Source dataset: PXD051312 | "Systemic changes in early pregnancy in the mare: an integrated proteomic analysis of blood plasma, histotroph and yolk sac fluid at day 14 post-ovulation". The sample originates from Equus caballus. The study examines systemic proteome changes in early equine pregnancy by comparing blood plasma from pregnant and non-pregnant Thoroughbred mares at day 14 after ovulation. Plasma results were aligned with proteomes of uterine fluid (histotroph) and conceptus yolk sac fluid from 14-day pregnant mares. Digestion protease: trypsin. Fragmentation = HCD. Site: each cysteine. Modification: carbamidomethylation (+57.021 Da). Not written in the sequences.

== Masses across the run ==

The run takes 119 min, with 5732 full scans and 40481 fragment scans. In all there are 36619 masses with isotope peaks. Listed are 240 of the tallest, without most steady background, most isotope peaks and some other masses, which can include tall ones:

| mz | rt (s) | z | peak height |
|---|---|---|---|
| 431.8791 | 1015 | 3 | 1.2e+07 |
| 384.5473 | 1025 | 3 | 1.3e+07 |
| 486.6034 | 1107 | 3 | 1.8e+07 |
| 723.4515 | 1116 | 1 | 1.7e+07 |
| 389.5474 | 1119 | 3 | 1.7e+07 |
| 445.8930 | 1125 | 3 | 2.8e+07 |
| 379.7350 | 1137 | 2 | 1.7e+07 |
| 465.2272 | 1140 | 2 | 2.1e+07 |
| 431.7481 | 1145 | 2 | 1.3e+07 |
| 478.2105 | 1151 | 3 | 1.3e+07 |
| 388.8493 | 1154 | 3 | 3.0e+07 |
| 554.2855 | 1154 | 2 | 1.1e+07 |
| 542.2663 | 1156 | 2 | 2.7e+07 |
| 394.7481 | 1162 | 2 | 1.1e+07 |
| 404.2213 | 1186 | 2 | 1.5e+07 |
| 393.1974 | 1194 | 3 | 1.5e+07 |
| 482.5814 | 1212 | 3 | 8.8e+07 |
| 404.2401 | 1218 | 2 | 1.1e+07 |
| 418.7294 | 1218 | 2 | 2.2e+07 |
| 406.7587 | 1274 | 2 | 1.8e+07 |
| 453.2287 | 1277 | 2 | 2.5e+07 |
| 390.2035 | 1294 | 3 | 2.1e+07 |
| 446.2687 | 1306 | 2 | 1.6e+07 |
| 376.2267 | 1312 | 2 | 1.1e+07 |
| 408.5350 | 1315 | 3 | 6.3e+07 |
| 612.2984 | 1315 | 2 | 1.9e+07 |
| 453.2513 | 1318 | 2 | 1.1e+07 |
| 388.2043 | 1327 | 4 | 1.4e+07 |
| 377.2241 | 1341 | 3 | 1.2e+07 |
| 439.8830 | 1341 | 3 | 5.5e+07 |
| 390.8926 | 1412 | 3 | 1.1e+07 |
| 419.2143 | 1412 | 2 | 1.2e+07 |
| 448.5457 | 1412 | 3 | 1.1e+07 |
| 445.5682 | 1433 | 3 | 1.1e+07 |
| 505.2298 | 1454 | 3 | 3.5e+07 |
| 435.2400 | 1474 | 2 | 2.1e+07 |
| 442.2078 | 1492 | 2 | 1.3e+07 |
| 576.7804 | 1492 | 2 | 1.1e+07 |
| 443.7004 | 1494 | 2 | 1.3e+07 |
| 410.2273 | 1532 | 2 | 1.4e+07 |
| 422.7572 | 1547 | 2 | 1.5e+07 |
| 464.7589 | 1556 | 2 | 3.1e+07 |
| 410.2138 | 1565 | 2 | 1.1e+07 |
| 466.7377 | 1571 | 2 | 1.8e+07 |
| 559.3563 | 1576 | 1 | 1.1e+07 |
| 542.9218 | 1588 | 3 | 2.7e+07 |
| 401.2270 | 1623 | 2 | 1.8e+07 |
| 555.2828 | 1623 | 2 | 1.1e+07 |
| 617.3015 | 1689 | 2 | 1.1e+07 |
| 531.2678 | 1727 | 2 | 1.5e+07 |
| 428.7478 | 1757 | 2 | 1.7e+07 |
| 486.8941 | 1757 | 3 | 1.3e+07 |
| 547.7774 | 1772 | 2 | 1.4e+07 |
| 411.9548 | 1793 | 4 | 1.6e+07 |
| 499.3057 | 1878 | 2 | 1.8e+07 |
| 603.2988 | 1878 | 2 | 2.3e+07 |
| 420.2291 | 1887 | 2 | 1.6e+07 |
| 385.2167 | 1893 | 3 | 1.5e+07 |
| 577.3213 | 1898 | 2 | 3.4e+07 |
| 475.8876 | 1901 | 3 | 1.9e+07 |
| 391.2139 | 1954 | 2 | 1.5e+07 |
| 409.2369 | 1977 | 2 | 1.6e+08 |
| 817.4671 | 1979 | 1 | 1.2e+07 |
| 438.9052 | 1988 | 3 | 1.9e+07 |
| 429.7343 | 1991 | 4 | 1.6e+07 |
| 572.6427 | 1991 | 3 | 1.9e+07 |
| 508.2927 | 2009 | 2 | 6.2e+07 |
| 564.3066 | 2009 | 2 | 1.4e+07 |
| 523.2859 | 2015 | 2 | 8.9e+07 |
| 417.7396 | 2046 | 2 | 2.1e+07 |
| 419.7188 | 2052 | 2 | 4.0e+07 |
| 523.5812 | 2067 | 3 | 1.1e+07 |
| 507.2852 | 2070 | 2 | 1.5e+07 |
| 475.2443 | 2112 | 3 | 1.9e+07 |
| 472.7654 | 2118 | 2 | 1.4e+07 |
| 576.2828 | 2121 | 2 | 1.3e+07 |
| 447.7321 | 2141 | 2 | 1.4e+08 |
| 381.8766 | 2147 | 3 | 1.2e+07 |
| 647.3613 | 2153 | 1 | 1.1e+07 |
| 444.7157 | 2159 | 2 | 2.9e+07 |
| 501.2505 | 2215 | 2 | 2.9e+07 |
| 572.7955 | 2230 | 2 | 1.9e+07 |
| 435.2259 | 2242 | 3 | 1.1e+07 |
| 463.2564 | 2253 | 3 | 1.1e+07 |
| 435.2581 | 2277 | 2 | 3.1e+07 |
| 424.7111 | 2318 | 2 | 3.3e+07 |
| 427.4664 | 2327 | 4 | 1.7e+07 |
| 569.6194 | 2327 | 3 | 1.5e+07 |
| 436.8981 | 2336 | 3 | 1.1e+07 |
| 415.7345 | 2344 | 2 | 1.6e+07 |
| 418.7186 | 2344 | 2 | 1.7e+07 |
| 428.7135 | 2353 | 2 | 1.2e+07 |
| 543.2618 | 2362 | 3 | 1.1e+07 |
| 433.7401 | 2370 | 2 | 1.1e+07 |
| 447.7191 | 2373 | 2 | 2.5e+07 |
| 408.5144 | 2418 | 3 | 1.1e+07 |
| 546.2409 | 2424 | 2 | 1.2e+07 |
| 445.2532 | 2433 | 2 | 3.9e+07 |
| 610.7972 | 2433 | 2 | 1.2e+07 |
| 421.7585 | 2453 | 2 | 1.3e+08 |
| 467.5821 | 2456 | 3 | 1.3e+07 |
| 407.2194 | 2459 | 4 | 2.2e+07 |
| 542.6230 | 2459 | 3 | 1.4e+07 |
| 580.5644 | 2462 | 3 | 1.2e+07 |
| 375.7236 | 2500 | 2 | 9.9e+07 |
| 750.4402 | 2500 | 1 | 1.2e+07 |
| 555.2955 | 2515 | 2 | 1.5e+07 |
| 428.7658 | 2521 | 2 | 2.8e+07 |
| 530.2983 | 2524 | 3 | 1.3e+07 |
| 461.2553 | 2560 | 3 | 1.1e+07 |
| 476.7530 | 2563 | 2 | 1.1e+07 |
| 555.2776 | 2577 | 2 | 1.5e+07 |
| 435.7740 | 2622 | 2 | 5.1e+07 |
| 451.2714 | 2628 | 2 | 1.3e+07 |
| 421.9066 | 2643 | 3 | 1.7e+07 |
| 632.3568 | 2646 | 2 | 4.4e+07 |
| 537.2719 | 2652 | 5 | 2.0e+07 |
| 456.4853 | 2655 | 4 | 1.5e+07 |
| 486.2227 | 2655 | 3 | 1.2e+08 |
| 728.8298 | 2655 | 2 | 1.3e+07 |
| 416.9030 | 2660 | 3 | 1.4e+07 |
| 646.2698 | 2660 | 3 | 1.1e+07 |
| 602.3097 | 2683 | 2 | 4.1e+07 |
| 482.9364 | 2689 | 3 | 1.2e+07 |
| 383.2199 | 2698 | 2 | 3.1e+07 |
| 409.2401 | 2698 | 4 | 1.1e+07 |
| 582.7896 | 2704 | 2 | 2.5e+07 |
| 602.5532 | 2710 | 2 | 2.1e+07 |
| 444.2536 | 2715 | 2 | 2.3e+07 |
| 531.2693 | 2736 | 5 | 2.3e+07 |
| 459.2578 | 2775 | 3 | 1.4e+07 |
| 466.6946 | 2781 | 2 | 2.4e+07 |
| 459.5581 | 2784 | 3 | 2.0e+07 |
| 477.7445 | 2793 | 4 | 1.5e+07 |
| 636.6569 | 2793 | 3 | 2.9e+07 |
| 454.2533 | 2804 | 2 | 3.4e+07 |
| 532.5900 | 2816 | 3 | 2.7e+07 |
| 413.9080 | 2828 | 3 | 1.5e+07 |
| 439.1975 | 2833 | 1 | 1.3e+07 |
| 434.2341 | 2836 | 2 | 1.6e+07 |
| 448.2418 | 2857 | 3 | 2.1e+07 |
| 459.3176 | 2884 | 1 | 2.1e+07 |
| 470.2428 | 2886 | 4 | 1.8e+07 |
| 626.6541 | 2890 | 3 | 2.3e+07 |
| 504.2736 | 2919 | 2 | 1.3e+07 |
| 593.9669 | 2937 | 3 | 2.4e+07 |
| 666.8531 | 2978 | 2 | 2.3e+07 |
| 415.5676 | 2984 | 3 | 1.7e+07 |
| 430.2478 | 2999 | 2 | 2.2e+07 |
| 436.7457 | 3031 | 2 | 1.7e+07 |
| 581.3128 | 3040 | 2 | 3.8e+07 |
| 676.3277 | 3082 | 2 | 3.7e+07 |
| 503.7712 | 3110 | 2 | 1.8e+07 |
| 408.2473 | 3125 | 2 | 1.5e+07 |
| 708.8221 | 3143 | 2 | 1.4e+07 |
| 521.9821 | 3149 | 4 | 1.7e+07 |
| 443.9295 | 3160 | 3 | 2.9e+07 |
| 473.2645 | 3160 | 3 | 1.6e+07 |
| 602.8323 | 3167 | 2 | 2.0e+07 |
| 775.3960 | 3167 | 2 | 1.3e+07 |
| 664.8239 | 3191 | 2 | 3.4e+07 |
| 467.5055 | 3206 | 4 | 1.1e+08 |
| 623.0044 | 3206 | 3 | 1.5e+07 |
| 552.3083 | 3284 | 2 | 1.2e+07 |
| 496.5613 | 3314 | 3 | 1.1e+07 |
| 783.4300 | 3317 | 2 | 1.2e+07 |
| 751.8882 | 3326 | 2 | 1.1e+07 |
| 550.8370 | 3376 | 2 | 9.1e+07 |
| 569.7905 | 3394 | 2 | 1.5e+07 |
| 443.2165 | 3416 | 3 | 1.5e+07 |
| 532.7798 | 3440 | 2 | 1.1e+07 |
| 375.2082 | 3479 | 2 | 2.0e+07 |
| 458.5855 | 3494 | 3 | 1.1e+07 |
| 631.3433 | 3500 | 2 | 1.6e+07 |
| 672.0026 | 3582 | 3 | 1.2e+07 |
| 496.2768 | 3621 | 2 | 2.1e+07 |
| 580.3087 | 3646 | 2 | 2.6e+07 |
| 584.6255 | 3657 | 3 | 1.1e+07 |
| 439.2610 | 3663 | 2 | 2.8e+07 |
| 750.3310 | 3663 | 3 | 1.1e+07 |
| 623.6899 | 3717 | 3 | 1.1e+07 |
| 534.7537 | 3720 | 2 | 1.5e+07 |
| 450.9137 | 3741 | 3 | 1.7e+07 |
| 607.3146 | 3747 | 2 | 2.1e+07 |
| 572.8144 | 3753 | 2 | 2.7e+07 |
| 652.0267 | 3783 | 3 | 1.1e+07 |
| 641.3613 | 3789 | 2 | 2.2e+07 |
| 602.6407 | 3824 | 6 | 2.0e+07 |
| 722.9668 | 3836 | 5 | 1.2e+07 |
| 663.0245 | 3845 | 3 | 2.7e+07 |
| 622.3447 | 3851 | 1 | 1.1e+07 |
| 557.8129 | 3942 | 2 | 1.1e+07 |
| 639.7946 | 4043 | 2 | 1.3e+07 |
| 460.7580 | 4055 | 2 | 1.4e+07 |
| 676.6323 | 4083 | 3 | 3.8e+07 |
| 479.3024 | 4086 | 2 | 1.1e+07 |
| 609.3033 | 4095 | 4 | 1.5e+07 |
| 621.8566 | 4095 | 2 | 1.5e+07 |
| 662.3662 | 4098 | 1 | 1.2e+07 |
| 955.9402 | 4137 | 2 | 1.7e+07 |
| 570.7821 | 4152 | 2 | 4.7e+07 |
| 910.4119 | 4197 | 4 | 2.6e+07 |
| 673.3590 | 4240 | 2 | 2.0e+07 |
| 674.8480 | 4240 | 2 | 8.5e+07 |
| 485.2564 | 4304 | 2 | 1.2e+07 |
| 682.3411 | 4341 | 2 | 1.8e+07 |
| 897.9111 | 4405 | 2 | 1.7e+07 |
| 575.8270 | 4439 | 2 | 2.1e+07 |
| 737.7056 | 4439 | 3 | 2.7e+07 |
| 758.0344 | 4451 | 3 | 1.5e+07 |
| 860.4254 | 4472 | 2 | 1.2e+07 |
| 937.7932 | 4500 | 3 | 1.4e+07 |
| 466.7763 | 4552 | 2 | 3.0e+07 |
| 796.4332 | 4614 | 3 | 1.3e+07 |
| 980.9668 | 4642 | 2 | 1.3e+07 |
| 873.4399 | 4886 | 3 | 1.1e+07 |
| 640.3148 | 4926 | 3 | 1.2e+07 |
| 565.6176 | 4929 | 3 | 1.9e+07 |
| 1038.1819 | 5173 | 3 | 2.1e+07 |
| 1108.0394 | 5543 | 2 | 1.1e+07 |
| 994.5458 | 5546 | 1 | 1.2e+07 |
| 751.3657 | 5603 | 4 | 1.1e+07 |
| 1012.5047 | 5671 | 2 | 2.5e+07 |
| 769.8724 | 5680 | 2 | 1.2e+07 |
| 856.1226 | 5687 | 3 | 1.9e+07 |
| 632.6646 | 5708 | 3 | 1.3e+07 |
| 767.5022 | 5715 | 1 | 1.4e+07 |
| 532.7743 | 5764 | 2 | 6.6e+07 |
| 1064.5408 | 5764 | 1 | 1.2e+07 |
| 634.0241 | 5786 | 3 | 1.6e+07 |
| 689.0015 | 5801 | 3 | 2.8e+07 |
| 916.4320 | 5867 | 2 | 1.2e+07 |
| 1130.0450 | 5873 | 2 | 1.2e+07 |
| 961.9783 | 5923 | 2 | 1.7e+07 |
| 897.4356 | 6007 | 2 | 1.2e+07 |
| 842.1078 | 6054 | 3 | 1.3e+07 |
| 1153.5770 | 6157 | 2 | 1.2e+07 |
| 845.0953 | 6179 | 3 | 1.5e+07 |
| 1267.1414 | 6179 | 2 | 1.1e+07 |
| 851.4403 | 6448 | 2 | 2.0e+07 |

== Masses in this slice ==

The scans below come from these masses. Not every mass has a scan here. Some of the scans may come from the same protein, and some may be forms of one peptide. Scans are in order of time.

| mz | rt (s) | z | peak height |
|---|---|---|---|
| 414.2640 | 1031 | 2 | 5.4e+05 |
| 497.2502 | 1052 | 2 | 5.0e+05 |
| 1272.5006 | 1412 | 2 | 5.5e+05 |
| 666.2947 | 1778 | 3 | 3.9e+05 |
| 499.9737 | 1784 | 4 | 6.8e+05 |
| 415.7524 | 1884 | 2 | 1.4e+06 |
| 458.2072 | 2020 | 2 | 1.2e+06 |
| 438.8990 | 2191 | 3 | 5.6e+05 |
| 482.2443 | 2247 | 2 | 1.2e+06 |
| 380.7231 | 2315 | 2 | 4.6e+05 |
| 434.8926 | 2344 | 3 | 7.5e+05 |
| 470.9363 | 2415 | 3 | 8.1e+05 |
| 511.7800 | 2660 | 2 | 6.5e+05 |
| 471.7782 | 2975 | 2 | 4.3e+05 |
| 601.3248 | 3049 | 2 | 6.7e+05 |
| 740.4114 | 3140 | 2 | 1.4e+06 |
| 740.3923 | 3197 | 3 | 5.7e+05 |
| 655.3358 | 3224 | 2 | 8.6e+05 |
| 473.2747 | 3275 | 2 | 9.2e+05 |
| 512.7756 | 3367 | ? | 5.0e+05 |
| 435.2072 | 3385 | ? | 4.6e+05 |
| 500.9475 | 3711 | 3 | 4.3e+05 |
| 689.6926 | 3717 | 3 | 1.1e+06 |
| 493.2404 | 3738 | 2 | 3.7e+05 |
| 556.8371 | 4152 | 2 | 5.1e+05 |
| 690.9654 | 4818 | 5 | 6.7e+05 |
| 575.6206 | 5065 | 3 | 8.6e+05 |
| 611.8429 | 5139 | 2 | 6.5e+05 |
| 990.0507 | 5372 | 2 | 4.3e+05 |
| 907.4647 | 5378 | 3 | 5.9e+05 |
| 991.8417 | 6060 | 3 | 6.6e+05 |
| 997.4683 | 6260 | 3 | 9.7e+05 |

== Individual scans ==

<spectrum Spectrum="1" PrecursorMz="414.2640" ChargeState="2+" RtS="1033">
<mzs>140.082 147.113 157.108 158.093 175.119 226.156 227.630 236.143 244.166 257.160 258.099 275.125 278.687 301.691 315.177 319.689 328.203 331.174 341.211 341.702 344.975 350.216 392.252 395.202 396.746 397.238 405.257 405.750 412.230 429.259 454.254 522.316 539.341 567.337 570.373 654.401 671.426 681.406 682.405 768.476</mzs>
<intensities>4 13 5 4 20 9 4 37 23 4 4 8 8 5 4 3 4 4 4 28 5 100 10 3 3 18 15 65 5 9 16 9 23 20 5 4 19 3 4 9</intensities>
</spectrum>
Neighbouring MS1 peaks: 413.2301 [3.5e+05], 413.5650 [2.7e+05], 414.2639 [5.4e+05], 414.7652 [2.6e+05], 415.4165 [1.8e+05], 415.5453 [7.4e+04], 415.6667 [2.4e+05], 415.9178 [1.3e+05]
Interpretation: RTGRIPK 99%
Protein: Leucine-rich PPR motif-containing protein, mitochondrial (LRPPRC, A0A9L0T6V8)
Fragment assignments: y1 at 147.11, y2-H2O at 226.16, b4-NH3++ at 227.63, b4++ at 236.14, y2 at 244.17, b3 at 315.18, b6++ at 341.21, precursor-H2O++ at 405.26, precursor-NH3++ at 405.75, b4-NH3 at 454.25, b5-NH3 at 567.34, y5 at 570.37, y6 at 671.43

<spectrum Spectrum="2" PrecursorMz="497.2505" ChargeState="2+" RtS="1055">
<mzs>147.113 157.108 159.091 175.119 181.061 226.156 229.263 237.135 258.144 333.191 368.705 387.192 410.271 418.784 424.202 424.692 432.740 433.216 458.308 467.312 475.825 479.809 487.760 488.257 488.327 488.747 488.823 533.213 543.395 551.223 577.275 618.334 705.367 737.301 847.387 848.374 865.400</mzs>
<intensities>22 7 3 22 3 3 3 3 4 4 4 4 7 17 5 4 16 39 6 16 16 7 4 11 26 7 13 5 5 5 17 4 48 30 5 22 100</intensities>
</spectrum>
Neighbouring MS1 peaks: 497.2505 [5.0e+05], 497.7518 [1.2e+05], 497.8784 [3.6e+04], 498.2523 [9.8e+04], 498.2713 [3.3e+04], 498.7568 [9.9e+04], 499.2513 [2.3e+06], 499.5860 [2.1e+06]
Interpretation: KCSERWK 95%
Protein: High mobility group protein B1 (HMGB1, Q08IE6)
Fragment assignments: y1 at 147.11, imm W at 159.09, y2 at 333.19, b6++ at 424.20, y6-NH3++ at 424.69, internal-CSER at 533.21, y4 at 618.33, y5 at 705.37, b6 at 847.39, y6-NH3 at 848.37, y6 at 865.40

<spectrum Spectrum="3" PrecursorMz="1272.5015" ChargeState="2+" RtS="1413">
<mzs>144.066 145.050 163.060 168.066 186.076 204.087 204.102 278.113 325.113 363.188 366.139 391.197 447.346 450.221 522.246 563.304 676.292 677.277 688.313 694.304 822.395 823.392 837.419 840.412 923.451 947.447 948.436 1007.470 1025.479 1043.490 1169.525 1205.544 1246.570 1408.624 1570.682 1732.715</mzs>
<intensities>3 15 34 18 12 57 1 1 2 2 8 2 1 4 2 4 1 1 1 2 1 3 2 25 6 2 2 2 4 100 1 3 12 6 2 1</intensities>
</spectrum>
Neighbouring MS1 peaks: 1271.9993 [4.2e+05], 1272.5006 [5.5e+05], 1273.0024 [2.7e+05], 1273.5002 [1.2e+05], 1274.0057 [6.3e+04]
Interpretation: YN[Glycan:HexNAc2Hex8]LSSEK with an M+1 precursor 90%
Protein: Low-density lipoprotein receptor-related protein 2 (LRP2, F6ZGI6)
Fragment assignments: oxonium HexNAc fragment at 144.07, oxonium HexNAc-2H2O at 168.07, oxonium HexNAc-H2O at 186.08, oxonium HexNAc at 204.09, b2 at 278.11, y3 at 363.19, oxonium HexHexNAc at 366.14, b3 at 391.20, y4 at 450.22, Y1++ at 522.25, y5 at 563.30, b6-H2O at 676.29, b6-NH3 at 677.28, b6 at 694.30, Y0 at 840.41, Y1 at 1043.49, Y2 at 1246.57, Y3 at 1408.62, Y4 at 1570.68, Y5 at 1732.72

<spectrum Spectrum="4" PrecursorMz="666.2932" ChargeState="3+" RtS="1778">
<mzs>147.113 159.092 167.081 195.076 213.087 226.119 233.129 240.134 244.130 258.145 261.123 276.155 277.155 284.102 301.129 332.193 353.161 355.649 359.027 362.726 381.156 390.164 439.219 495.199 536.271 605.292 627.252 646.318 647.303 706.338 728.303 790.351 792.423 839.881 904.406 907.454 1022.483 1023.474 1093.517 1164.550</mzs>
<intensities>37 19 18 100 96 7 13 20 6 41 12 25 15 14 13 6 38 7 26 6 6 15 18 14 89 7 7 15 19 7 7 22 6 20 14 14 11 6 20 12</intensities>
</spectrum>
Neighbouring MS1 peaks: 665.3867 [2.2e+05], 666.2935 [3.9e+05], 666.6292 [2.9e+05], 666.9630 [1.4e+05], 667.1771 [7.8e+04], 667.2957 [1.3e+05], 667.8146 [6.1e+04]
Interpretation: GEMWNNTAADDKQPYEK 99%
Protein: High mobility group protein B1 (HMGB1, Q08IE6)
Fragment assignments: y1 at 147.11, imm W at 159.09, internal-TAA-H2O at 226.12, internal-TAA at 244.13, y2-H2O at 258.15, y2 at 276.16, internal-PYE at 390.16, y3 at 439.22, y4 at 536.27, y5-H2O at 646.32, y5-NH3 at 647.30, y6 at 792.42, y7 at 907.45, y8 at 1022.48, y9 at 1093.52, y10 at 1164.55

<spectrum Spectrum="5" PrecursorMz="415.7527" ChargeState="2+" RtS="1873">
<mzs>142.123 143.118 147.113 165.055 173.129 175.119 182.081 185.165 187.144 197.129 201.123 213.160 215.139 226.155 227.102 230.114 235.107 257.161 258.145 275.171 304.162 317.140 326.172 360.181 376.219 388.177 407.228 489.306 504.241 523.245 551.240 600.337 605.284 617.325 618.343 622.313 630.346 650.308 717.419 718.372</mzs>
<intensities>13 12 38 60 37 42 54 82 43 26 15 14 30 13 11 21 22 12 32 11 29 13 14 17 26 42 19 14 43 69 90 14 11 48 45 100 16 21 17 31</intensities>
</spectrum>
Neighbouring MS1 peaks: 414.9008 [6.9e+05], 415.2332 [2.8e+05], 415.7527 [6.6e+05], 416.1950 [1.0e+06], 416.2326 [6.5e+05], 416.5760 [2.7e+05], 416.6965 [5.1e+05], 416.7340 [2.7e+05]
Interpretation: LVELTQK 99%
Protein: Leucine-rich PPR motif-containing protein, mitochondrial (LRPPRC, A0A9L0T6V8)
Fragment assignments: y1 at 147.11, a2 at 185.17, b2 at 213.16, y2-H2O at 257.16, y2-NH3 at 258.15, y2 at 275.17, y3 at 376.22, y4 at 489.31, y5-H2O at 600.34, y5 at 618.34, y6 at 717.42

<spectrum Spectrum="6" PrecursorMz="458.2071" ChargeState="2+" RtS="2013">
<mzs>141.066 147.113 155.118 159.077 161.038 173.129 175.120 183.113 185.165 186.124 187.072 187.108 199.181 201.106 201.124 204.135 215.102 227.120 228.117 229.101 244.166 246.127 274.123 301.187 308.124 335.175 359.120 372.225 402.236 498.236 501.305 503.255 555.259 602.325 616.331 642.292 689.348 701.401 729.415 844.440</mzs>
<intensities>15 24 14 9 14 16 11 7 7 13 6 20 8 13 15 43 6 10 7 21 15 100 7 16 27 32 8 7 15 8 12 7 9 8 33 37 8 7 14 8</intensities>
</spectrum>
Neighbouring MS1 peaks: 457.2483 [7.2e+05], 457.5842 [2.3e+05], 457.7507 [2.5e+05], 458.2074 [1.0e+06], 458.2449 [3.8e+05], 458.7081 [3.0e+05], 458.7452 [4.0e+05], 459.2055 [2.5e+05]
Interpretation: CLSGYMGK 99%
Protein: Low-density lipoprotein receptor-related protein 2 (LRP2, F6ZGI6)
Fragment assignments: y1 at 147.11, internal-LS-CO at 173.13, internal-LS-H2O at 183.11, y2-H2O at 186.12, y2-NH3 at 187.11, internal-LS at 201.12, y2 at 204.14, a2 at 246.13, b2 at 274.12, internal-SGY at 308.12, y3 at 335.18, y4 at 498.24, y5 at 555.26, y6 at 642.29

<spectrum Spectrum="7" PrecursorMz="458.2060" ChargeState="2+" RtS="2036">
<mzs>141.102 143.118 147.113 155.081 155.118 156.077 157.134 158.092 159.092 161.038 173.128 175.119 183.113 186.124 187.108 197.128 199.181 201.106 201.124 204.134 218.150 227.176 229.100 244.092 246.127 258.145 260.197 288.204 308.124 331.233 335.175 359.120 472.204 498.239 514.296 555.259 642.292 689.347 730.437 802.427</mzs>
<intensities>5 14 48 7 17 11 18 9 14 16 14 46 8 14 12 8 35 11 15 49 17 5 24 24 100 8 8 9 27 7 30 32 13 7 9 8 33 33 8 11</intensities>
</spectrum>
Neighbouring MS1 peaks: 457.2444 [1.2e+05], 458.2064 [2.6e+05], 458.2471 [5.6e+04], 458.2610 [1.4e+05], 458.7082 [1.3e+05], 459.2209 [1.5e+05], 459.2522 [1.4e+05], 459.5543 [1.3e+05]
Same precursor as scan 6 and at about the same time. Shared peaks include that scan's y1, y2, y3, y4, y5 and y6.
Interpretation: CLSGYMGK 99%
Protein: Low-density lipoprotein receptor-related protein 2 (LRP2, F6ZGI6)
Fragment assignments: y1 at 147.11, y2-H2O at 186.12, y2-NH3 at 187.11, y2 at 204.13, a2 at 246.13, internal-LSG at 258.15, internal-SGY at 308.12, y3 at 335.18, y4 at 498.24, y5 at 555.26, y6 at 642.29

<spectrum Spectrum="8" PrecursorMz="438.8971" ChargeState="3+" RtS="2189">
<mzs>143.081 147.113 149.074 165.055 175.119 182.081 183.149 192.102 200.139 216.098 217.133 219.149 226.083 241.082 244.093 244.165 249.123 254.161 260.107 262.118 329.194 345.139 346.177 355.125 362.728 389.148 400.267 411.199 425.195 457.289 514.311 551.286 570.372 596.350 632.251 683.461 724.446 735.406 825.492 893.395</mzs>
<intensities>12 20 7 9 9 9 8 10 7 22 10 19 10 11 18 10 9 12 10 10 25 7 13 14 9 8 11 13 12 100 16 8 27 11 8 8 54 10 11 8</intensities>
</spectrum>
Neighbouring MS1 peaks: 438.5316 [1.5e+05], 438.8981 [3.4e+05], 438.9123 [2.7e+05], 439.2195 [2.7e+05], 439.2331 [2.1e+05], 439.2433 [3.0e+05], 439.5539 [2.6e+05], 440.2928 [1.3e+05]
Interpretation: MQEENIIPRGK 90%
Protein: Leucine-rich PPR motif-containing protein, mitochondrial (LRPPRC, A0A9L0T6V8)
Fragment assignments: y1 at 147.11, b2 at 260.11, b3 at 389.15, y4 at 457.29, y5 at 570.37, y6 at 683.46
Looks chimeric with: VFNETPINPRK (3+, m/z 438.91): y3 at 400.27, y4 at 514.31, y6 at 724.45, y7 at 825.49

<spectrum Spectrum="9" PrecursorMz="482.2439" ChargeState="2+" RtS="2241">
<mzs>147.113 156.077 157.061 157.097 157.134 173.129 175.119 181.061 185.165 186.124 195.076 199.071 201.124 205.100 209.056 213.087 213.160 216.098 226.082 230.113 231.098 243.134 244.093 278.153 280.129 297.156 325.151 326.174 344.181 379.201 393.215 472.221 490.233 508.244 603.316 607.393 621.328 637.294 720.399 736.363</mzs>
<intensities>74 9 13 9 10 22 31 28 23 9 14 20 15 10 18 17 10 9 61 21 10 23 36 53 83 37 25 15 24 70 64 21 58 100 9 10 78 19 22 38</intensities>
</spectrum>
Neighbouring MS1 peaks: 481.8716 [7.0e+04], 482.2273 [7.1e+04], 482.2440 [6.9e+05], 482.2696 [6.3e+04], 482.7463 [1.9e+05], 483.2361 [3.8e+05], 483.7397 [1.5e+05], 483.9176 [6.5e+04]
Interpretation: ENVIETMK 99%
Protein: Low-density lipoprotein receptor-related protein 2 (LRP2, F6ZGI6)
Fragment assignments: y1 at 147.11, internal-VI-CO at 185.17, internal-ET-H2O at 213.09, internal-VI at 213.16, a2 at 216.10, b2-H2O at 226.08, internal-ET at 231.10, internal-IE at 243.13, b2 at 244.09, y2 at 278.15, b3-H2O at 325.15, internal-IET-H2O at 326.17, internal-IET at 344.18, y3 at 379.20, y4-H2O at 490.23, y4 at 508.24, y5-H2O at 603.32, y5 at 621.33, y6 at 720.40

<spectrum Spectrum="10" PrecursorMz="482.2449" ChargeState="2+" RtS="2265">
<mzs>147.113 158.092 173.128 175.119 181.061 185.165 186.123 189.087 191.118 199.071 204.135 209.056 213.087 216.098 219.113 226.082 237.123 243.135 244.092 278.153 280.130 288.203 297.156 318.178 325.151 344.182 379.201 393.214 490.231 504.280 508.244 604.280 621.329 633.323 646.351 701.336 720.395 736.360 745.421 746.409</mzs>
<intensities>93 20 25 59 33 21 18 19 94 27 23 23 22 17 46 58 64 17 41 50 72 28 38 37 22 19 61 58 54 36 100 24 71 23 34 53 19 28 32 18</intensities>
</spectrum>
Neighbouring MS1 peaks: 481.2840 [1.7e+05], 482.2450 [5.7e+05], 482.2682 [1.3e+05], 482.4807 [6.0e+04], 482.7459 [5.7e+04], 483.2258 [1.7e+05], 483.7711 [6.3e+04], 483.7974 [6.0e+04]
The same precursor as scan 9 and at about the same time. The peaks in common include scan 9's b2, y1, y2, y3, y4, y5 and y6.
Interpretation: ENVIETMK 99%
Protein: Low-density lipoprotein receptor-related protein 2 (LRP2, F6ZGI6)
Fragment assignments: y1 at 147.11, a2 at 216.10, b2-H2O at 226.08, b2 at 244.09, y2 at 278.15, b3-H2O at 325.15, internal-IET at 344.18, y3 at 379.20, y4-H2O at 490.23, y4 at 508.24, y5 at 621.33, y6 at 720.40

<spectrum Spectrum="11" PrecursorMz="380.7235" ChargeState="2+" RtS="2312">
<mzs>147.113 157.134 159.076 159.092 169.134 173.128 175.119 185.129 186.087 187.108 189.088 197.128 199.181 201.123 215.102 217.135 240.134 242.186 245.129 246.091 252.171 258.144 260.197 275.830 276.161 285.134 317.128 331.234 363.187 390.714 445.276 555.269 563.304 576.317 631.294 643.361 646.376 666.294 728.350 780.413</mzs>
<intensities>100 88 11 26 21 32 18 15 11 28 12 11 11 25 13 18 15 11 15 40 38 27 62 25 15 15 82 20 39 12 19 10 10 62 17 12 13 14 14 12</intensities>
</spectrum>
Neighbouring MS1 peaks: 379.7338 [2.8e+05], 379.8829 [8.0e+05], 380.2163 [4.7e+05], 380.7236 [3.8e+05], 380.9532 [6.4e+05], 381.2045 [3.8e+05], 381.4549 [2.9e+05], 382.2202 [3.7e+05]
Interpretation: ALMNALK 99%
Protein: Leucine-rich PPR motif-containing protein, mitochondrial (LRPPRC, A0A9L0T6V8)
Fragment assignments: y1 at 147.11, a2 at 157.13, b2 at 185.13, y2-H2O at 242.19, y2 at 260.20, internal-MNA at 317.13, y3 at 331.23, y4 at 445.28, y5 at 576.32

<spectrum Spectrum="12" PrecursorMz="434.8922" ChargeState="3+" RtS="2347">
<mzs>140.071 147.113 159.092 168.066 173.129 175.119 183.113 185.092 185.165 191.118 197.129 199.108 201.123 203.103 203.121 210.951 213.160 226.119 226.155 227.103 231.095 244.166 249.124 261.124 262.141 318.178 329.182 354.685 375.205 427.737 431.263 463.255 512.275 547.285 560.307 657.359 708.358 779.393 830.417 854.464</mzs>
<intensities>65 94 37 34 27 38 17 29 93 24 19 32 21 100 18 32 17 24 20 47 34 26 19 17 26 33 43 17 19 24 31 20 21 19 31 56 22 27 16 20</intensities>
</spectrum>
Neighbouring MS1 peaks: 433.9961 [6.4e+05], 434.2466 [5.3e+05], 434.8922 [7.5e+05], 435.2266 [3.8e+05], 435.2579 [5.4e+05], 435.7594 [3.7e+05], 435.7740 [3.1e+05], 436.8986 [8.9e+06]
Interpretation: TEFAHRIWDK 65%
Protein: Leucine-rich PPR motif-containing protein, mitochondrial (LRPPRC, A0A9L0T6V8), if the peptide is right
Fragment assignments: y1 at 147.11, imm W at 159.09, a2 at 203.10, b2 at 231.10, y2 at 262.14, y6++ at 427.74, y7++ at 463.26, internal-FAHR at 512.28, y6 at 854.46
Looks chimeric with: VIPELNGK (2+, m/z 435.26): b2 at 213.16, y3 at 318.18, y4 at 431.26, y5 at 560.31, y6 at 657.36

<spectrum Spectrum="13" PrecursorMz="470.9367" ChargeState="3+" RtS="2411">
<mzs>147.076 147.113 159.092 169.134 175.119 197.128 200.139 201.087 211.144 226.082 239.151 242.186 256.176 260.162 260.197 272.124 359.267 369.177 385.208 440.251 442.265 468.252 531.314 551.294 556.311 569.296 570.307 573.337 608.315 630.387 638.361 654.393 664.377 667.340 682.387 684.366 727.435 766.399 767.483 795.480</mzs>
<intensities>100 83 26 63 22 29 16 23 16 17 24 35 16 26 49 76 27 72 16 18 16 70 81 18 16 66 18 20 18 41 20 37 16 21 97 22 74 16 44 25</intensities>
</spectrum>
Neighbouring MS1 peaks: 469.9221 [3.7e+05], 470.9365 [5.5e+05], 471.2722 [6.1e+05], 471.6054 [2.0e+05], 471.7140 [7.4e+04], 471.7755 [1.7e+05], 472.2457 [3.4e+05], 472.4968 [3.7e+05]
Interpretation: LKAENQPVGDVLK 99%
Protein: Leucine-rich PPR motif-containing protein, mitochondrial (LRPPRC, A0A9L0T6V8)
Fragment assignments: y1 at 147.11, b2 at 242.19, y2 at 260.20, internal-VGD at 272.12, y3 at 359.27, internal-PVGD at 369.18, internal-GDVL at 385.21, b4 at 442.27, y5 at 531.31, b5 at 556.31, y6 at 630.39, b6-NH3 at 667.34, b6 at 684.37, y7 at 727.44

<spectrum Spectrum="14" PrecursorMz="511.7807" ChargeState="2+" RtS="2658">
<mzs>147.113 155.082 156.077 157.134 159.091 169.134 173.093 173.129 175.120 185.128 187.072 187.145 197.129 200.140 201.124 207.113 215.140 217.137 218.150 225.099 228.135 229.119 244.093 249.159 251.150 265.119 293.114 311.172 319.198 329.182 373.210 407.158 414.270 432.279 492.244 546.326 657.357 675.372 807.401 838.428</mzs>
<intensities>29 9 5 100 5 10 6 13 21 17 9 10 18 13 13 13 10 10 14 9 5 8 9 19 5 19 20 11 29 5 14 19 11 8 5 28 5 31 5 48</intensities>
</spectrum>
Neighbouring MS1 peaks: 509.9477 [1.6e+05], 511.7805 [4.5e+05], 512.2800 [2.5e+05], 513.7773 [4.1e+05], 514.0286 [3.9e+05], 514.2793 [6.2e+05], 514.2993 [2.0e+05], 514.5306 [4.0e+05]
Interpretation: ALYENLTAK 99%
Protein: Leucine-rich PPR motif-containing protein, mitochondrial (LRPPRC, A0A9L0T6V8)
Fragment assignments: y1 at 147.11, internal-TA-H2O at 155.08, a2 at 157.13, internal-TA at 173.09, b2 at 185.13, internal-LT-CO at 187.15, internal-LT-H2O at 197.13, y2-H2O at 200.14, y2-NH3 at 201.12, internal-LT at 215.14, y2 at 218.15, internal-NL at 228.14, internal-EN at 244.09, internal-YE-CO at 265.12, internal-YE at 293.11, y3 at 319.20, y6-H2O++ at 329.18, internal-YEN at 407.16, y4-H2O at 414.27, y4 at 432.28, y5 at 546.33, y6-H2O at 657.36, y6 at 675.37, y7 at 838.43

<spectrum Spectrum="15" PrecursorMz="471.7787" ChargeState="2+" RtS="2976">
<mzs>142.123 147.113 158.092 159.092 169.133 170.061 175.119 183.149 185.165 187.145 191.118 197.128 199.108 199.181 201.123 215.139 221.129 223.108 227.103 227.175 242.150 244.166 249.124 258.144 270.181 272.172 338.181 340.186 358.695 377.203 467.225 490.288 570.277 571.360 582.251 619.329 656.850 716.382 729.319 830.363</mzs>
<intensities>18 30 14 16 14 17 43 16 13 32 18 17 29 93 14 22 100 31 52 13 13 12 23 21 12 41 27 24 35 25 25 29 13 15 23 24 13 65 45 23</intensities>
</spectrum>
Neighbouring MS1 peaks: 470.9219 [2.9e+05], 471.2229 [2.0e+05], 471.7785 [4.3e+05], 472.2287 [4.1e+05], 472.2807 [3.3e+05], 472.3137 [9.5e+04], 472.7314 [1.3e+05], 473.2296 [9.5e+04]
Interpretation: LIPELTEK 99%
Protein: Leucine-rich PPR motif-containing protein, mitochondrial (LRPPRC, A0A9L0T6V8)
Fragment assignments: y1 at 147.11, a2 at 199.18, b2 at 227.18, y2-H2O at 258.14, internal-IPE at 340.19, y6++ at 358.70, y3 at 377.20, y4 at 490.29, internal-PELTE at 570.28, y5 at 619.33, y6 at 716.38

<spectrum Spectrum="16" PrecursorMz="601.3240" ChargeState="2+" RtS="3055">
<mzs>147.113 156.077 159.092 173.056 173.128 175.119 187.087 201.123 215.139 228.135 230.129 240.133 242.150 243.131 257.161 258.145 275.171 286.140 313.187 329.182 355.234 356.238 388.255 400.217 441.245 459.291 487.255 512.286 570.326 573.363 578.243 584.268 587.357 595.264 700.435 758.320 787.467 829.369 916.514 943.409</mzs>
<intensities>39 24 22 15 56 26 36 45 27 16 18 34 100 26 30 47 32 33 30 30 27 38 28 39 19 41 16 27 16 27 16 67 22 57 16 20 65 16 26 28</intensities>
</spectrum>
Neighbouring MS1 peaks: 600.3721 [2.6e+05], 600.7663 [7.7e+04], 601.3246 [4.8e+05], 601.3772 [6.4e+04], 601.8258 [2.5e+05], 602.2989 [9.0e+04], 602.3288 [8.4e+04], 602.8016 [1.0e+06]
Interpretation: GDLESIQAIQK 99%
Protein: Leucine-rich PPR motif-containing protein, mitochondrial (LRPPRC, A0A9L0T6V8)
Fragment assignments: y1 at 147.11, b2 at 173.06, y2-H2O at 257.16, a3 at 258.15, y2 at 275.17, b3 at 286.14, internal-IQA at 313.19, internal-SIQ at 329.18, y3 at 388.26, internal-SIQA at 400.22, internal-QAIQ at 441.25, y4 at 459.29, y5-NH3 at 570.33, y5 at 587.36, y6 at 700.44, y7 at 787.47, y8 at 916.51

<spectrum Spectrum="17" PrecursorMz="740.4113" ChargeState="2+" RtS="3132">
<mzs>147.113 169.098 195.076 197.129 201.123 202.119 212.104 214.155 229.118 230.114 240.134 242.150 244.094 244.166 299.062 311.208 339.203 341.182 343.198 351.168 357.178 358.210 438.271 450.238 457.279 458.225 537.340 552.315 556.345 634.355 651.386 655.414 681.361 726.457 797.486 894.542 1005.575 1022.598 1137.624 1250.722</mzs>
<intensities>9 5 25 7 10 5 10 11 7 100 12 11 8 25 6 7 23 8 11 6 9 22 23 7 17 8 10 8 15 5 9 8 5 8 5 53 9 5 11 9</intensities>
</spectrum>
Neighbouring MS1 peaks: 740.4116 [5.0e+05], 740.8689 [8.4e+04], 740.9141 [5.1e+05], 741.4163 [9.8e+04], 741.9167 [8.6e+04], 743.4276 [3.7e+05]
Interpretation: TQLDQPAAVVVNPK 99%
Protein: Low-density lipoprotein receptor-related protein 2 (LRP2, F6ZGI6)
Fragment assignments: y1 at 147.11, internal-PA at 169.10, internal-LD-CO at 201.12, a2 at 202.12, b2-H2O at 212.10, internal-QL-CO at 214.16, internal-LD at 229.12, b2 at 230.11, internal-PAA at 240.13, internal-QL at 242.15, internal-DQ at 244.09, y2 at 244.17, internal-PAAV at 339.20, y3-NH3 at 341.18, b3 at 343.20, internal-QLD at 357.18, y3 at 358.21, internal-PAAVV at 438.27, y4 at 457.28, b4 at 458.23, internal-PAAVVV at 537.34, y5 at 556.35, y6 at 655.41, y7 at 726.46, y8 at 797.49, y9 at 894.54, y10-NH3 at 1005.58, y10 at 1022.60, y11 at 1137.62, y12 at 1250.72

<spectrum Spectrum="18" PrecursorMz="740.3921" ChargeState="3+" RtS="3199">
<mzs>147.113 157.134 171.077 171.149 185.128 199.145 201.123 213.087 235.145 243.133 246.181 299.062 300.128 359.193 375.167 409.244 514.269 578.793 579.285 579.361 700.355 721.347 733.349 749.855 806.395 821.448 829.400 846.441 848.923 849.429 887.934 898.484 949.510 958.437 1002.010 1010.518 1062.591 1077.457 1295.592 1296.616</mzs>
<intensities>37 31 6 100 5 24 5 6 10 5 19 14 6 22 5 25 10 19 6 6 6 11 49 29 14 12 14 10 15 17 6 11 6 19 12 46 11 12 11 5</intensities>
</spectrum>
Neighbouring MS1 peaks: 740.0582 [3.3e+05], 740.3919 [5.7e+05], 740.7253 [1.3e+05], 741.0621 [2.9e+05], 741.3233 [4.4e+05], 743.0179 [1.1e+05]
Interpretation: VVSGYRVHEELQNQGLYVK with an M+1 precursor 99%
Protein: Neutral alpha-glucosidase AB (GANAB, F7C4H8)
Fragment assignments: y1 at 147.11, a2 at 171.15, b2 at 199.15, internal-EL at 243.13, y2 at 246.18, internal-NQG at 300.13, y3 at 409.24, b9++ at 514.27, b10++ at 578.79, y7 at 821.45, b15++ at 848.92, b15++ isotope at 849.43, b8 at 898.48, y8 at 949.51, y17-NH3++ at 1002.01, y17++ at 1010.52, y9 at 1062.59

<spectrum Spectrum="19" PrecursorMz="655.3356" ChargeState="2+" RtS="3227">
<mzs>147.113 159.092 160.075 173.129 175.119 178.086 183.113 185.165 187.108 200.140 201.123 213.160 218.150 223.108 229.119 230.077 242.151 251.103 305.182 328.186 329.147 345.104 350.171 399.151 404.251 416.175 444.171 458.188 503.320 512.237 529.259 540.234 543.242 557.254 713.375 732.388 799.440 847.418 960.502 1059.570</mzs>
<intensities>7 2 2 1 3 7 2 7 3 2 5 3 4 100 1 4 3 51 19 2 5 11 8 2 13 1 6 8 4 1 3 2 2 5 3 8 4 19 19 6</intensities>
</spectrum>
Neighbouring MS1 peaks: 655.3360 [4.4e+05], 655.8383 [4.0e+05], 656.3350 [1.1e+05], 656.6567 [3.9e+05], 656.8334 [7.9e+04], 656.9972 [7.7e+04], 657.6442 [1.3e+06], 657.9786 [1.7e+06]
Interpretation: SYVLDNDVVSAK 99%
Protein: Leucine-rich PPR motif-containing protein, mitochondrial (LRPPRC, A0A9L0T6V8)
Fragment assignments: y1 at 147.11, internal-VL-CO at 185.17, internal-VS at 187.11, y2-H2O at 200.14, y2-NH3 at 201.12, internal-VL at 213.16, y2 at 218.15, a2 at 223.11, internal-LD at 229.12, internal-DN at 230.08, b2 at 251.10, y3 at 305.18, internal-VLD at 328.19, internal-NDV at 329.15, internal-DND at 345.10, b3 at 350.17, y4 at 404.25, internal-DNDV at 444.17, internal-LDND at 458.19, y5 at 503.32, y7 at 732.39, y8 at 847.42, y9 at 960.50, y10 at 1059.57

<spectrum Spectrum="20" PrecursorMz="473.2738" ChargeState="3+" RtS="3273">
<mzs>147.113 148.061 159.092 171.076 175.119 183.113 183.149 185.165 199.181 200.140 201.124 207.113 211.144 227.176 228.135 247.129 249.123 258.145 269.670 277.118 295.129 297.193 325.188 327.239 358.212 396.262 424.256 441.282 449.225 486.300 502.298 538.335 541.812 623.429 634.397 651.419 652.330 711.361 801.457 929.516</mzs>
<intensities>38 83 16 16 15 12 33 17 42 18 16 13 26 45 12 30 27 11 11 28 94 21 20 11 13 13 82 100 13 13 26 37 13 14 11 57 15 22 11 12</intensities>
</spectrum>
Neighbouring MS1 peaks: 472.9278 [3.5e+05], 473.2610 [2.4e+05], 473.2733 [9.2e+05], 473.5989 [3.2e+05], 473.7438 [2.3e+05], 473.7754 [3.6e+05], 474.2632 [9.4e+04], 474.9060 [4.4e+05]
Interpretation: unassigned

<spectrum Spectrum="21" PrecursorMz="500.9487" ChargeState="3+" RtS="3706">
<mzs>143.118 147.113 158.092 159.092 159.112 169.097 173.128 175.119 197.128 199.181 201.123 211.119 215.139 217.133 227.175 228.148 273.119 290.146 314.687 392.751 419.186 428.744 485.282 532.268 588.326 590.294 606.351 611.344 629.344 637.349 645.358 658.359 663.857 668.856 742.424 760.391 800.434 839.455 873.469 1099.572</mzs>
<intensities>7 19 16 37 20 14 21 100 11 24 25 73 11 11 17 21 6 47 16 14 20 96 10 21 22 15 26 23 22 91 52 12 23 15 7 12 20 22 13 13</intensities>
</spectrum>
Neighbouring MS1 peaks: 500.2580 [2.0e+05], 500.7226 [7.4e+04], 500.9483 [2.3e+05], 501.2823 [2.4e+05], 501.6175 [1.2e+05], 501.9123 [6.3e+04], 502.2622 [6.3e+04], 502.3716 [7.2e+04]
Interpretation: ARPFRLDLLEDR 99%
Protein: Neutral alpha-glucosidase AB (GANAB, F7C4H8)
Fragment assignments: y1-NH3 at 158.09, y1 at 175.12, internal-LL-CO at 199.18, b2-NH3 at 211.12, internal-LL at 227.18, b2 at 228.15, y2-NH3 at 273.12, y2 at 290.15, b5++ at 314.69, y3 at 419.19, b7++ at 428.74, b8++ at 485.28, y4 at 532.27, b10++ at 606.35, b5-NH3 at 611.34, internal-PFRLD at 629.34, y10++ at 637.35, y5 at 645.36, b11++ at 663.86, internal-PFRLDL at 742.42, y6 at 760.39, b7-NH3 at 839.46, y7 at 873.47

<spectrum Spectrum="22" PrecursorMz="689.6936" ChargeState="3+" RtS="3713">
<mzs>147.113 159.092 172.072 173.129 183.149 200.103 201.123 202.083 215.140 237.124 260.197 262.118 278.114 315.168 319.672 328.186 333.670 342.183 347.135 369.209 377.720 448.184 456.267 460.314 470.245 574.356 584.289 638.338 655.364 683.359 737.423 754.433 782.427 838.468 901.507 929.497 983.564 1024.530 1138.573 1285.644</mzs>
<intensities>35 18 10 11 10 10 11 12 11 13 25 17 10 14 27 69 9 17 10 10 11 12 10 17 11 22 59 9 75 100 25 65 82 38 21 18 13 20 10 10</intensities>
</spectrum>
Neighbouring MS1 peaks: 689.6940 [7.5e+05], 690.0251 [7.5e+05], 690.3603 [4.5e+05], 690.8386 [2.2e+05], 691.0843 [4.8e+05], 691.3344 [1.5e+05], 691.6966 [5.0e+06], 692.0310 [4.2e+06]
Interpretation: AQNRNVVFNGETYNSLIK 99%
Protein: Leucine-rich PPR motif-containing protein, mitochondrial (LRPPRC, A0A9L0T6V8)
Fragment assignments: y1 at 147.11, internal-NG at 172.07, internal-SL-CO at 173.13, b2 at 200.10, internal-SL at 201.12, internal-NS at 202.08, y2 at 260.20, internal-FN at 262.12, internal-YN at 278.11, internal-NSL at 315.17, b6-NH3++ at 333.67, b6++ at 342.18, internal-FNGE at 448.18, y4 at 460.31, b4 at 470.25, y5 at 574.36, b5 at 584.29, a6 at 655.36, b6 at 683.36, y6 at 737.42, a7 at 754.43, b7 at 782.43, y7 at 838.47, b8 at 929.50, y9 at 1024.53, y10 at 1138.57, y11 at 1285.64

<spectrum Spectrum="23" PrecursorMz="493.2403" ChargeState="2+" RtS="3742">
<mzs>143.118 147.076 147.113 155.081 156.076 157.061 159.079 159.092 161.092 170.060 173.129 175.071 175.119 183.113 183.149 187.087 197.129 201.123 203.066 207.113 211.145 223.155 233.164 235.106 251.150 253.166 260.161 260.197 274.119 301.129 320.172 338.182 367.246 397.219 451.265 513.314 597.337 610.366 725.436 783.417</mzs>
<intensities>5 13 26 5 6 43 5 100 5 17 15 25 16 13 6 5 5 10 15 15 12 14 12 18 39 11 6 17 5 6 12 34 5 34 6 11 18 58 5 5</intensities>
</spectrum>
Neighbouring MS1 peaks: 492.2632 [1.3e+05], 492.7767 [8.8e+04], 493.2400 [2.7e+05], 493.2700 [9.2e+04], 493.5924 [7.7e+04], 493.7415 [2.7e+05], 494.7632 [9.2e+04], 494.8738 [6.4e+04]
Interpretation: SDWSIHLQ 98%
Protein: Neutral alpha-glucosidase AB (GANAB, F7C4H8)
Fragment assignments: y1 at 147.08, imm W at 159.09, a2 at 175.07, b2 at 203.07, y2 at 260.16, internal-SIH-H2O at 320.17, internal-SIH at 338.18, y3 at 397.22, internal-SIHL at 451.27, y5 at 597.34, y6 at 783.42

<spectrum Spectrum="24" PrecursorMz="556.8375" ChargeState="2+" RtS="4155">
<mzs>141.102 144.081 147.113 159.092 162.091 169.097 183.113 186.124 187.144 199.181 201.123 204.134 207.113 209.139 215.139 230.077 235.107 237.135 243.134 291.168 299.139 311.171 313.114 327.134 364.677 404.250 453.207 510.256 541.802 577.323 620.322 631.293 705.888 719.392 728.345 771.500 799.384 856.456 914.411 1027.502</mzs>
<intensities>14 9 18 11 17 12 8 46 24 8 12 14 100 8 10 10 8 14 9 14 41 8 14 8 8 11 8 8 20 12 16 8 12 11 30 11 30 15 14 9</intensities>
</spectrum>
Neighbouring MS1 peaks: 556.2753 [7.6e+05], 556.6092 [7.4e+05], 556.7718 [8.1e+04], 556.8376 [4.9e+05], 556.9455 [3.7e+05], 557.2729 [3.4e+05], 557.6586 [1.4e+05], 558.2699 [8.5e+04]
Interpretation: NVQGVIEILK 50%
Protein: Leucine-rich PPR motif-containing protein, mitochondrial (LRPPRC, A0A9L0T6V8), if the peptide is right
Fragment assignments: y1 at 147.11, a2 at 186.12, y7 at 771.50

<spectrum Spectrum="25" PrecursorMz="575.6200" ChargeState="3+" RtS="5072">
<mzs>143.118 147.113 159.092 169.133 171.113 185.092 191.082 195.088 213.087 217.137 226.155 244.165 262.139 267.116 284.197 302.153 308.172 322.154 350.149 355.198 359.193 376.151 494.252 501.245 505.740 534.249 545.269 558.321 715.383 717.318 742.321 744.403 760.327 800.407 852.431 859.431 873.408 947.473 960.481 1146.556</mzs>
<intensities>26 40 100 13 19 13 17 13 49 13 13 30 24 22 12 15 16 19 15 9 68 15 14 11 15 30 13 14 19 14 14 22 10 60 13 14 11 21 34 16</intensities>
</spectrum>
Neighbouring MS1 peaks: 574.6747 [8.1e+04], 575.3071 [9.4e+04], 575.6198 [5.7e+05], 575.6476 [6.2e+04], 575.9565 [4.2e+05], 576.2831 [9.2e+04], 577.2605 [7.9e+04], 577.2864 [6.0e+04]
Interpretation: LGLMYWTDWGKEPK with an M+1 precursor 90%
Protein: Low-density lipoprotein receptor-related protein 2 (LRP2, F6ZGI6)
Fragment assignments: a2 at 143.12, y1 at 147.11, imm W at 159.09, b2 at 171.11, y2-H2O at 226.16, y2 at 244.17, b3 at 284.20, internal-GLM at 302.15, y3-H2O at 355.20, internal-WGKE at 501.25, y5 at 558.32, y6 at 744.40, y7 at 859.43, y8 at 960.48, y9 at 1146.56

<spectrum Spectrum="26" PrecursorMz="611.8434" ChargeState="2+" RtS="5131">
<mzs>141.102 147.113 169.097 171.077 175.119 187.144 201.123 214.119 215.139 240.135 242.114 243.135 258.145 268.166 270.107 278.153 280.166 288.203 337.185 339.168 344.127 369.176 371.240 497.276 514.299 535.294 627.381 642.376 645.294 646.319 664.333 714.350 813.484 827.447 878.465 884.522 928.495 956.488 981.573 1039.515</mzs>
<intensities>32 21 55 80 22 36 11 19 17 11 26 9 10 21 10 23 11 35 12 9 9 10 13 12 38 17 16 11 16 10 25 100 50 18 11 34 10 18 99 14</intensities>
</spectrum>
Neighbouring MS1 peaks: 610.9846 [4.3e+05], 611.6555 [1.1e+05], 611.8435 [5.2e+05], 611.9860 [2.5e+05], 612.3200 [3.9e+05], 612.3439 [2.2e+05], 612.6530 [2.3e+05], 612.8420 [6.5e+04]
Interpretation: [Acetyl]-AGAPAVSLPELR 99%
Protein: Thiosulfate sulfurtransferase like domain containing 1 (TSTD1, F7D448)
Fragment assignments: internal-AP-CO at 141.10, internal-AP at 169.10, b2 at 171.08, y1 at 175.12, internal-SL at 201.12, a3 at 214.12, internal-APA at 240.14, b3 at 242.11, internal-EL at 243.14, internal-AVS at 258.15, internal-PAV at 268.17, y2 at 288.20, b4 at 339.17, y4-NH3 at 497.28, y4 at 514.30, y5 at 627.38, y7 at 813.48, y8 at 884.52, y9 at 981.57
Looks chimeric with: TIRPMDIETIEASVMK (3+, m/z 611.99): y1 at 147.11, b2 at 215.14, y2 at 278.15, b3 at 371.24, y5 at 535.29, y6 at 664.33, b7 at 827.45, y8 at 878.47, b8 at 956.49

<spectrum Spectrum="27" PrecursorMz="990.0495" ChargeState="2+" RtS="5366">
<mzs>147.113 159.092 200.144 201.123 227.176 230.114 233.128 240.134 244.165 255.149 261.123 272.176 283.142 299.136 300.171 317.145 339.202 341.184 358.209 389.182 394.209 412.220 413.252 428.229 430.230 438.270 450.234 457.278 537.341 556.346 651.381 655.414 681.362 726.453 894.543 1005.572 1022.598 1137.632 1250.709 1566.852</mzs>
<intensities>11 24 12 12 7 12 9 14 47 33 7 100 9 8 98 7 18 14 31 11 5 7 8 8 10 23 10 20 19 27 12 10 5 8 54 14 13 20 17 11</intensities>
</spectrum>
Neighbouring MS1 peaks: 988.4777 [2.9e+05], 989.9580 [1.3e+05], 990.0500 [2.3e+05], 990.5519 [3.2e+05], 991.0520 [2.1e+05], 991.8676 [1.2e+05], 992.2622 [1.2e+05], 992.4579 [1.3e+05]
Against scan 17, this peptide measures about 499.28 Da heavier. Shared peaks include that scan's y4, y5, y6, y7, y9, y10, y11 and y12.
Interpretation: WLISTQLDQPAAVVVNPK 99%
Protein: Low-density lipoprotein receptor-related protein 2 (LRP2, F6ZGI6)
Fragment assignments: y1 at 147.11, imm W at 159.09, internal-IS at 201.12, internal-LI at 227.18, internal-TQ at 230.11, internal-PAA at 240.13, y2 at 244.17, a2 at 272.18, internal-STQ-H2O at 299.14, b2 at 300.17, internal-STQ at 317.15, internal-PAAV at 339.20, y3-NH3 at 341.18, y3 at 358.21, b3 at 413.25, internal-ISTQ at 430.23, internal-PAAVV at 438.27, y4 at 457.28, internal-PAAVVV at 537.34, y5 at 556.35, y6 at 655.41, y7 at 726.45, y9 at 894.54, y10-NH3 at 1005.57, y10 at 1022.60, y11 at 1137.63, y12 at 1250.71, y15 at 1566.85

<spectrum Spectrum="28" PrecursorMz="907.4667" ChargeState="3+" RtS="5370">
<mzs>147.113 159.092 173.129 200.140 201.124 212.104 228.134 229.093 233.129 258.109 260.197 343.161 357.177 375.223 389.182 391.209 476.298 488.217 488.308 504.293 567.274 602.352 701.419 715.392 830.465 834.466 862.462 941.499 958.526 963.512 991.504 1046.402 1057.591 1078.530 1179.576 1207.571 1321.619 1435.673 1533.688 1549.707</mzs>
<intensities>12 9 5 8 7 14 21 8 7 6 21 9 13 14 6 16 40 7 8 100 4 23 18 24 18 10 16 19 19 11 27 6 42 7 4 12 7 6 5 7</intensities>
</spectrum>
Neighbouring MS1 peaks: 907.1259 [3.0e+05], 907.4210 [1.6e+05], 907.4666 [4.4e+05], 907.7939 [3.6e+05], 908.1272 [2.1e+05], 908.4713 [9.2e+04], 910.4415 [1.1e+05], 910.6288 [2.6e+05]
Interpretation: RAYIPNFESENNNIVQEVNLDLK with an M+1 precursor 90%
Protein: Low-density lipoprotein receptor-related protein 2 (LRP2, F6ZGI6)
Fragment assignments: y1 at 147.11, internal-NI-CO at 200.14, internal-PN at 212.10, internal-NI at 228.13, internal-NN at 229.09, internal-QE at 258.11, y2 at 260.20, internal-EVN at 343.16, internal-VQE at 357.18, y3 at 375.22, b3 at 391.21, a4 at 476.30, internal-PNFE at 488.22, y4 at 488.31, b4 at 504.29, y5 at 602.35, y6 at 701.42, b6 at 715.39, y7 at 830.47, a7 at 834.47, b7 at 862.46, y8-NH3 at 941.50, y8 at 958.53, a8 at 963.51, b8 at 991.50, y9 at 1057.59, b9 at 1078.53, a10 at 1179.58, b10 at 1207.57, b11 at 1321.62, b12 at 1435.67, b13 at 1549.71

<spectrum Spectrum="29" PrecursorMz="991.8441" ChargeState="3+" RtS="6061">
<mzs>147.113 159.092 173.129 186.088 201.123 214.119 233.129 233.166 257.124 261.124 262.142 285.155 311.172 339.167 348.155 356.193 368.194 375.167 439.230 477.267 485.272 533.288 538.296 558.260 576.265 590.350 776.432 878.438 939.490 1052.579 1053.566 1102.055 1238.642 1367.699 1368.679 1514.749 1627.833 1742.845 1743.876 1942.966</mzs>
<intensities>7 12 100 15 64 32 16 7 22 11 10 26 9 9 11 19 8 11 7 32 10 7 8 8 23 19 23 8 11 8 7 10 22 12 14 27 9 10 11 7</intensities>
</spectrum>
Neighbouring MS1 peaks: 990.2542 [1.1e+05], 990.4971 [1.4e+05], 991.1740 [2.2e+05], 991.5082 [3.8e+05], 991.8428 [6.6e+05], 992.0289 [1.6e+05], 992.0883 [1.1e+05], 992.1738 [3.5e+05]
Interpretation: TVVNAAVNPYSLDIFEGELYWISKDK with an M+2 precursor 99%
Protein: Low-density lipoprotein receptor-related protein 2 (LRP2, F6ZGI6)
Fragment assignments: y1 at 147.11, imm W at 159.09, a2 at 173.13, internal-NA at 186.09, b2 at 201.12, internal-VN at 214.12, internal-PY-CO at 233.13, internal-NAA at 257.12, internal-PY at 261.12, y2 at 262.14, internal-VNA at 285.16, internal-VNP at 311.17, internal-PYS at 348.16, internal-VNAA at 356.19, internal-NPY at 375.17, y4 at 477.27, b5 at 485.27, b6-H2O at 538.30, internal-PYSLD at 576.27, y5 at 590.35, y6 at 776.43, y7 at 939.49, y8 at 1052.58, y18++ at 1102.06, y10 at 1238.64, y11 at 1367.70, y12 at 1514.75, y13 at 1627.83, y14 at 1742.85, y16 at 1942.97

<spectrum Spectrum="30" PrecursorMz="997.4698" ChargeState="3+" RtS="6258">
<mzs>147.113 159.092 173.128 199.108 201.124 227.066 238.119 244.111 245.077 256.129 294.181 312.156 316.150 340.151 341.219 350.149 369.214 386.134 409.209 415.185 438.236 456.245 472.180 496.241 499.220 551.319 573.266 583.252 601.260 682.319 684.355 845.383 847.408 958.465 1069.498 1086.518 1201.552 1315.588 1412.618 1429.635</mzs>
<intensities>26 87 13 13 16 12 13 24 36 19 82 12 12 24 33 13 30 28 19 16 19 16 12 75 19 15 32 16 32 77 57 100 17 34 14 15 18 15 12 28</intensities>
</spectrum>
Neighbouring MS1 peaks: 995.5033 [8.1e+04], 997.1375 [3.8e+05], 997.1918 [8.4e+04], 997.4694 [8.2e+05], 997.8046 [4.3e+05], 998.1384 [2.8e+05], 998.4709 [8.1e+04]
Interpretation: EDLGWPTGLSIDYLNNDQIYWSDFK with an M+1 precursor 99%
Protein: Low-density lipoprotein receptor-related protein 2 (LRP2, F6ZGI6)
Fragment assignments: y1 at 147.11, imm W at 159.09, internal-LS-CO at 173.13, internal-PT at 199.11, internal-LS at 201.12, b2-H2O at 227.07, internal-PTG-H2O at 238.12, b2 at 245.08, internal-PTG at 256.13, y2 at 294.18, internal-SID at 316.15, b3-H2O at 340.15, internal-YW at 350.15, internal-PTGL at 369.21, y3 at 409.21, b4 at 415.19, internal-PTGLS at 456.25, internal-NNDQ at 472.18, y4 at 496.24, a5 at 573.27, b5-H2O at 583.25, b5 at 601.26, y5 at 682.32, y6 at 845.38, y7 at 958.47, y8-NH3 at 1069.50, y8 at 1086.52, y9 at 1201.55, y10 at 1315.59, y11-NH3 at 1412.62, y11 at 1429.64

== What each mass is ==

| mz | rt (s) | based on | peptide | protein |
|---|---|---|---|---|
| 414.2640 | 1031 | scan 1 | RTGRIPK | LRPPRC |
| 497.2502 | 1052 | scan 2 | KCSERWK | HMGB1 |
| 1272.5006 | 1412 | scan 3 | YN[Glycan:HexNAc2Hex8]LSSEK with an M+1 precursor | LRP2 |
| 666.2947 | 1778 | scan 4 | GEMWNNTAADDKQPYEK | HMGB1 |
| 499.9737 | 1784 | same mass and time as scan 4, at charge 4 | GEMWNNTAADDKQPYEK | HMGB1 |
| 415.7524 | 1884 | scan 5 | LVELTQK | LRPPRC |
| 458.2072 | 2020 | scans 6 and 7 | CLSGYMGK | LRP2 |
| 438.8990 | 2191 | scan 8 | MQEENIIPRGK | LRPPRC |
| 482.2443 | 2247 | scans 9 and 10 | ENVIETMK | LRP2 |
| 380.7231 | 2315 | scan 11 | ALMNALK | LRPPRC |
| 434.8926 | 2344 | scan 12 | TEFAHRIWDK (uncertain) | LRPPRC, if the peptide is right |
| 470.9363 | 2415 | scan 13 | LKAENQPVGDVLK | LRPPRC |
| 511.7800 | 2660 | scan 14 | ALYENLTAK | LRPPRC |
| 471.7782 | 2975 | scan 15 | LIPELTEK | LRPPRC |
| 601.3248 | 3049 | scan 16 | GDLESIQAIQK | LRPPRC |
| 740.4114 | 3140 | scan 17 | TQLDQPAAVVVNPK | LRP2 |
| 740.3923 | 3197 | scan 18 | VVSGYRVHEELQNQGLYVK with an M+1 precursor | GANAB |
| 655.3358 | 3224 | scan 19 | SYVLDNDVVSAK | LRPPRC |
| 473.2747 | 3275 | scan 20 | unassigned | - |
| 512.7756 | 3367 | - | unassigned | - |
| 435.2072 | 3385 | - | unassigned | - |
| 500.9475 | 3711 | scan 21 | ARPFRLDLLEDR | GANAB |
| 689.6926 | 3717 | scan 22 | AQNRNVVFNGETYNSLIK | LRPPRC |
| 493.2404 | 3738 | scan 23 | SDWSIHLQ | GANAB |
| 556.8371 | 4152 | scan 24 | NVQGVIEILK (uncertain) | LRPPRC, if the peptide is right |
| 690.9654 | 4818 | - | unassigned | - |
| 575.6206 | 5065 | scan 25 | LGLMYWTDWGKEPK with an M+1 precursor | LRP2 |
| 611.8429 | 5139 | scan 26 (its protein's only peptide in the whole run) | [Acetyl]-AGAPAVSLPELR | TSTD1 (rests on one peptide) |
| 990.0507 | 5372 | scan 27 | WLISTQLDQPAAVVVNPK | LRP2 |
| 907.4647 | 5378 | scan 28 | RAYIPNFESENNNIVQEVNLDLK with an M+1 precursor | LRP2 |
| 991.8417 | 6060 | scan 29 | TVVNAAVNPYSLDIFEGELYWISKDK with an M+2 precursor | LRP2 |
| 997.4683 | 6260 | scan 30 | EDLGWPTGLSIDYLNNDQIYWSDFK with an M+1 precursor | LRP2 |

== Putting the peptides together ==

- Scans 1, 5, 8, 11, 13, 14, 15, 16, 19 and 22: 10 peptides of Leucine-rich PPR motif-containing protein, mitochondrial (LRPPRC, A0A9L0T6V8). These scans cover residues 97-103, 426-432, 672-684, 943-949, 982-992, 1058-1075, 1153-1163, 1285-1292 and 1302-1322 of its 1369 residues. Scans 12 and 24 may belong here too.
- Scans 2 and 4: 2 peptides of High mobility group protein B1 (HMGB1, Q08IE6). These scans cover residues 44-50 and 130-146 of its 215 residues.
- Scans 3, 6, 7, 9, 10, 17, 25, 27, 28, 29 and 30: 9 peptides of Low-density lipoprotein receptor-related protein 2 (LRP2, F6ZGI6). These scans cover residues 4073-4079, 4123-4145, 4184-4215, 4232-4264, 4272-4297 and 4407-4414 of its 4662 residues.
- Scans 18, 21 and 23: 3 peptides of Neutral alpha-glucosidase AB (GANAB, F7C4H8). These scans cover residues 153-164, 495-513 and 959-966 of its 966 residues.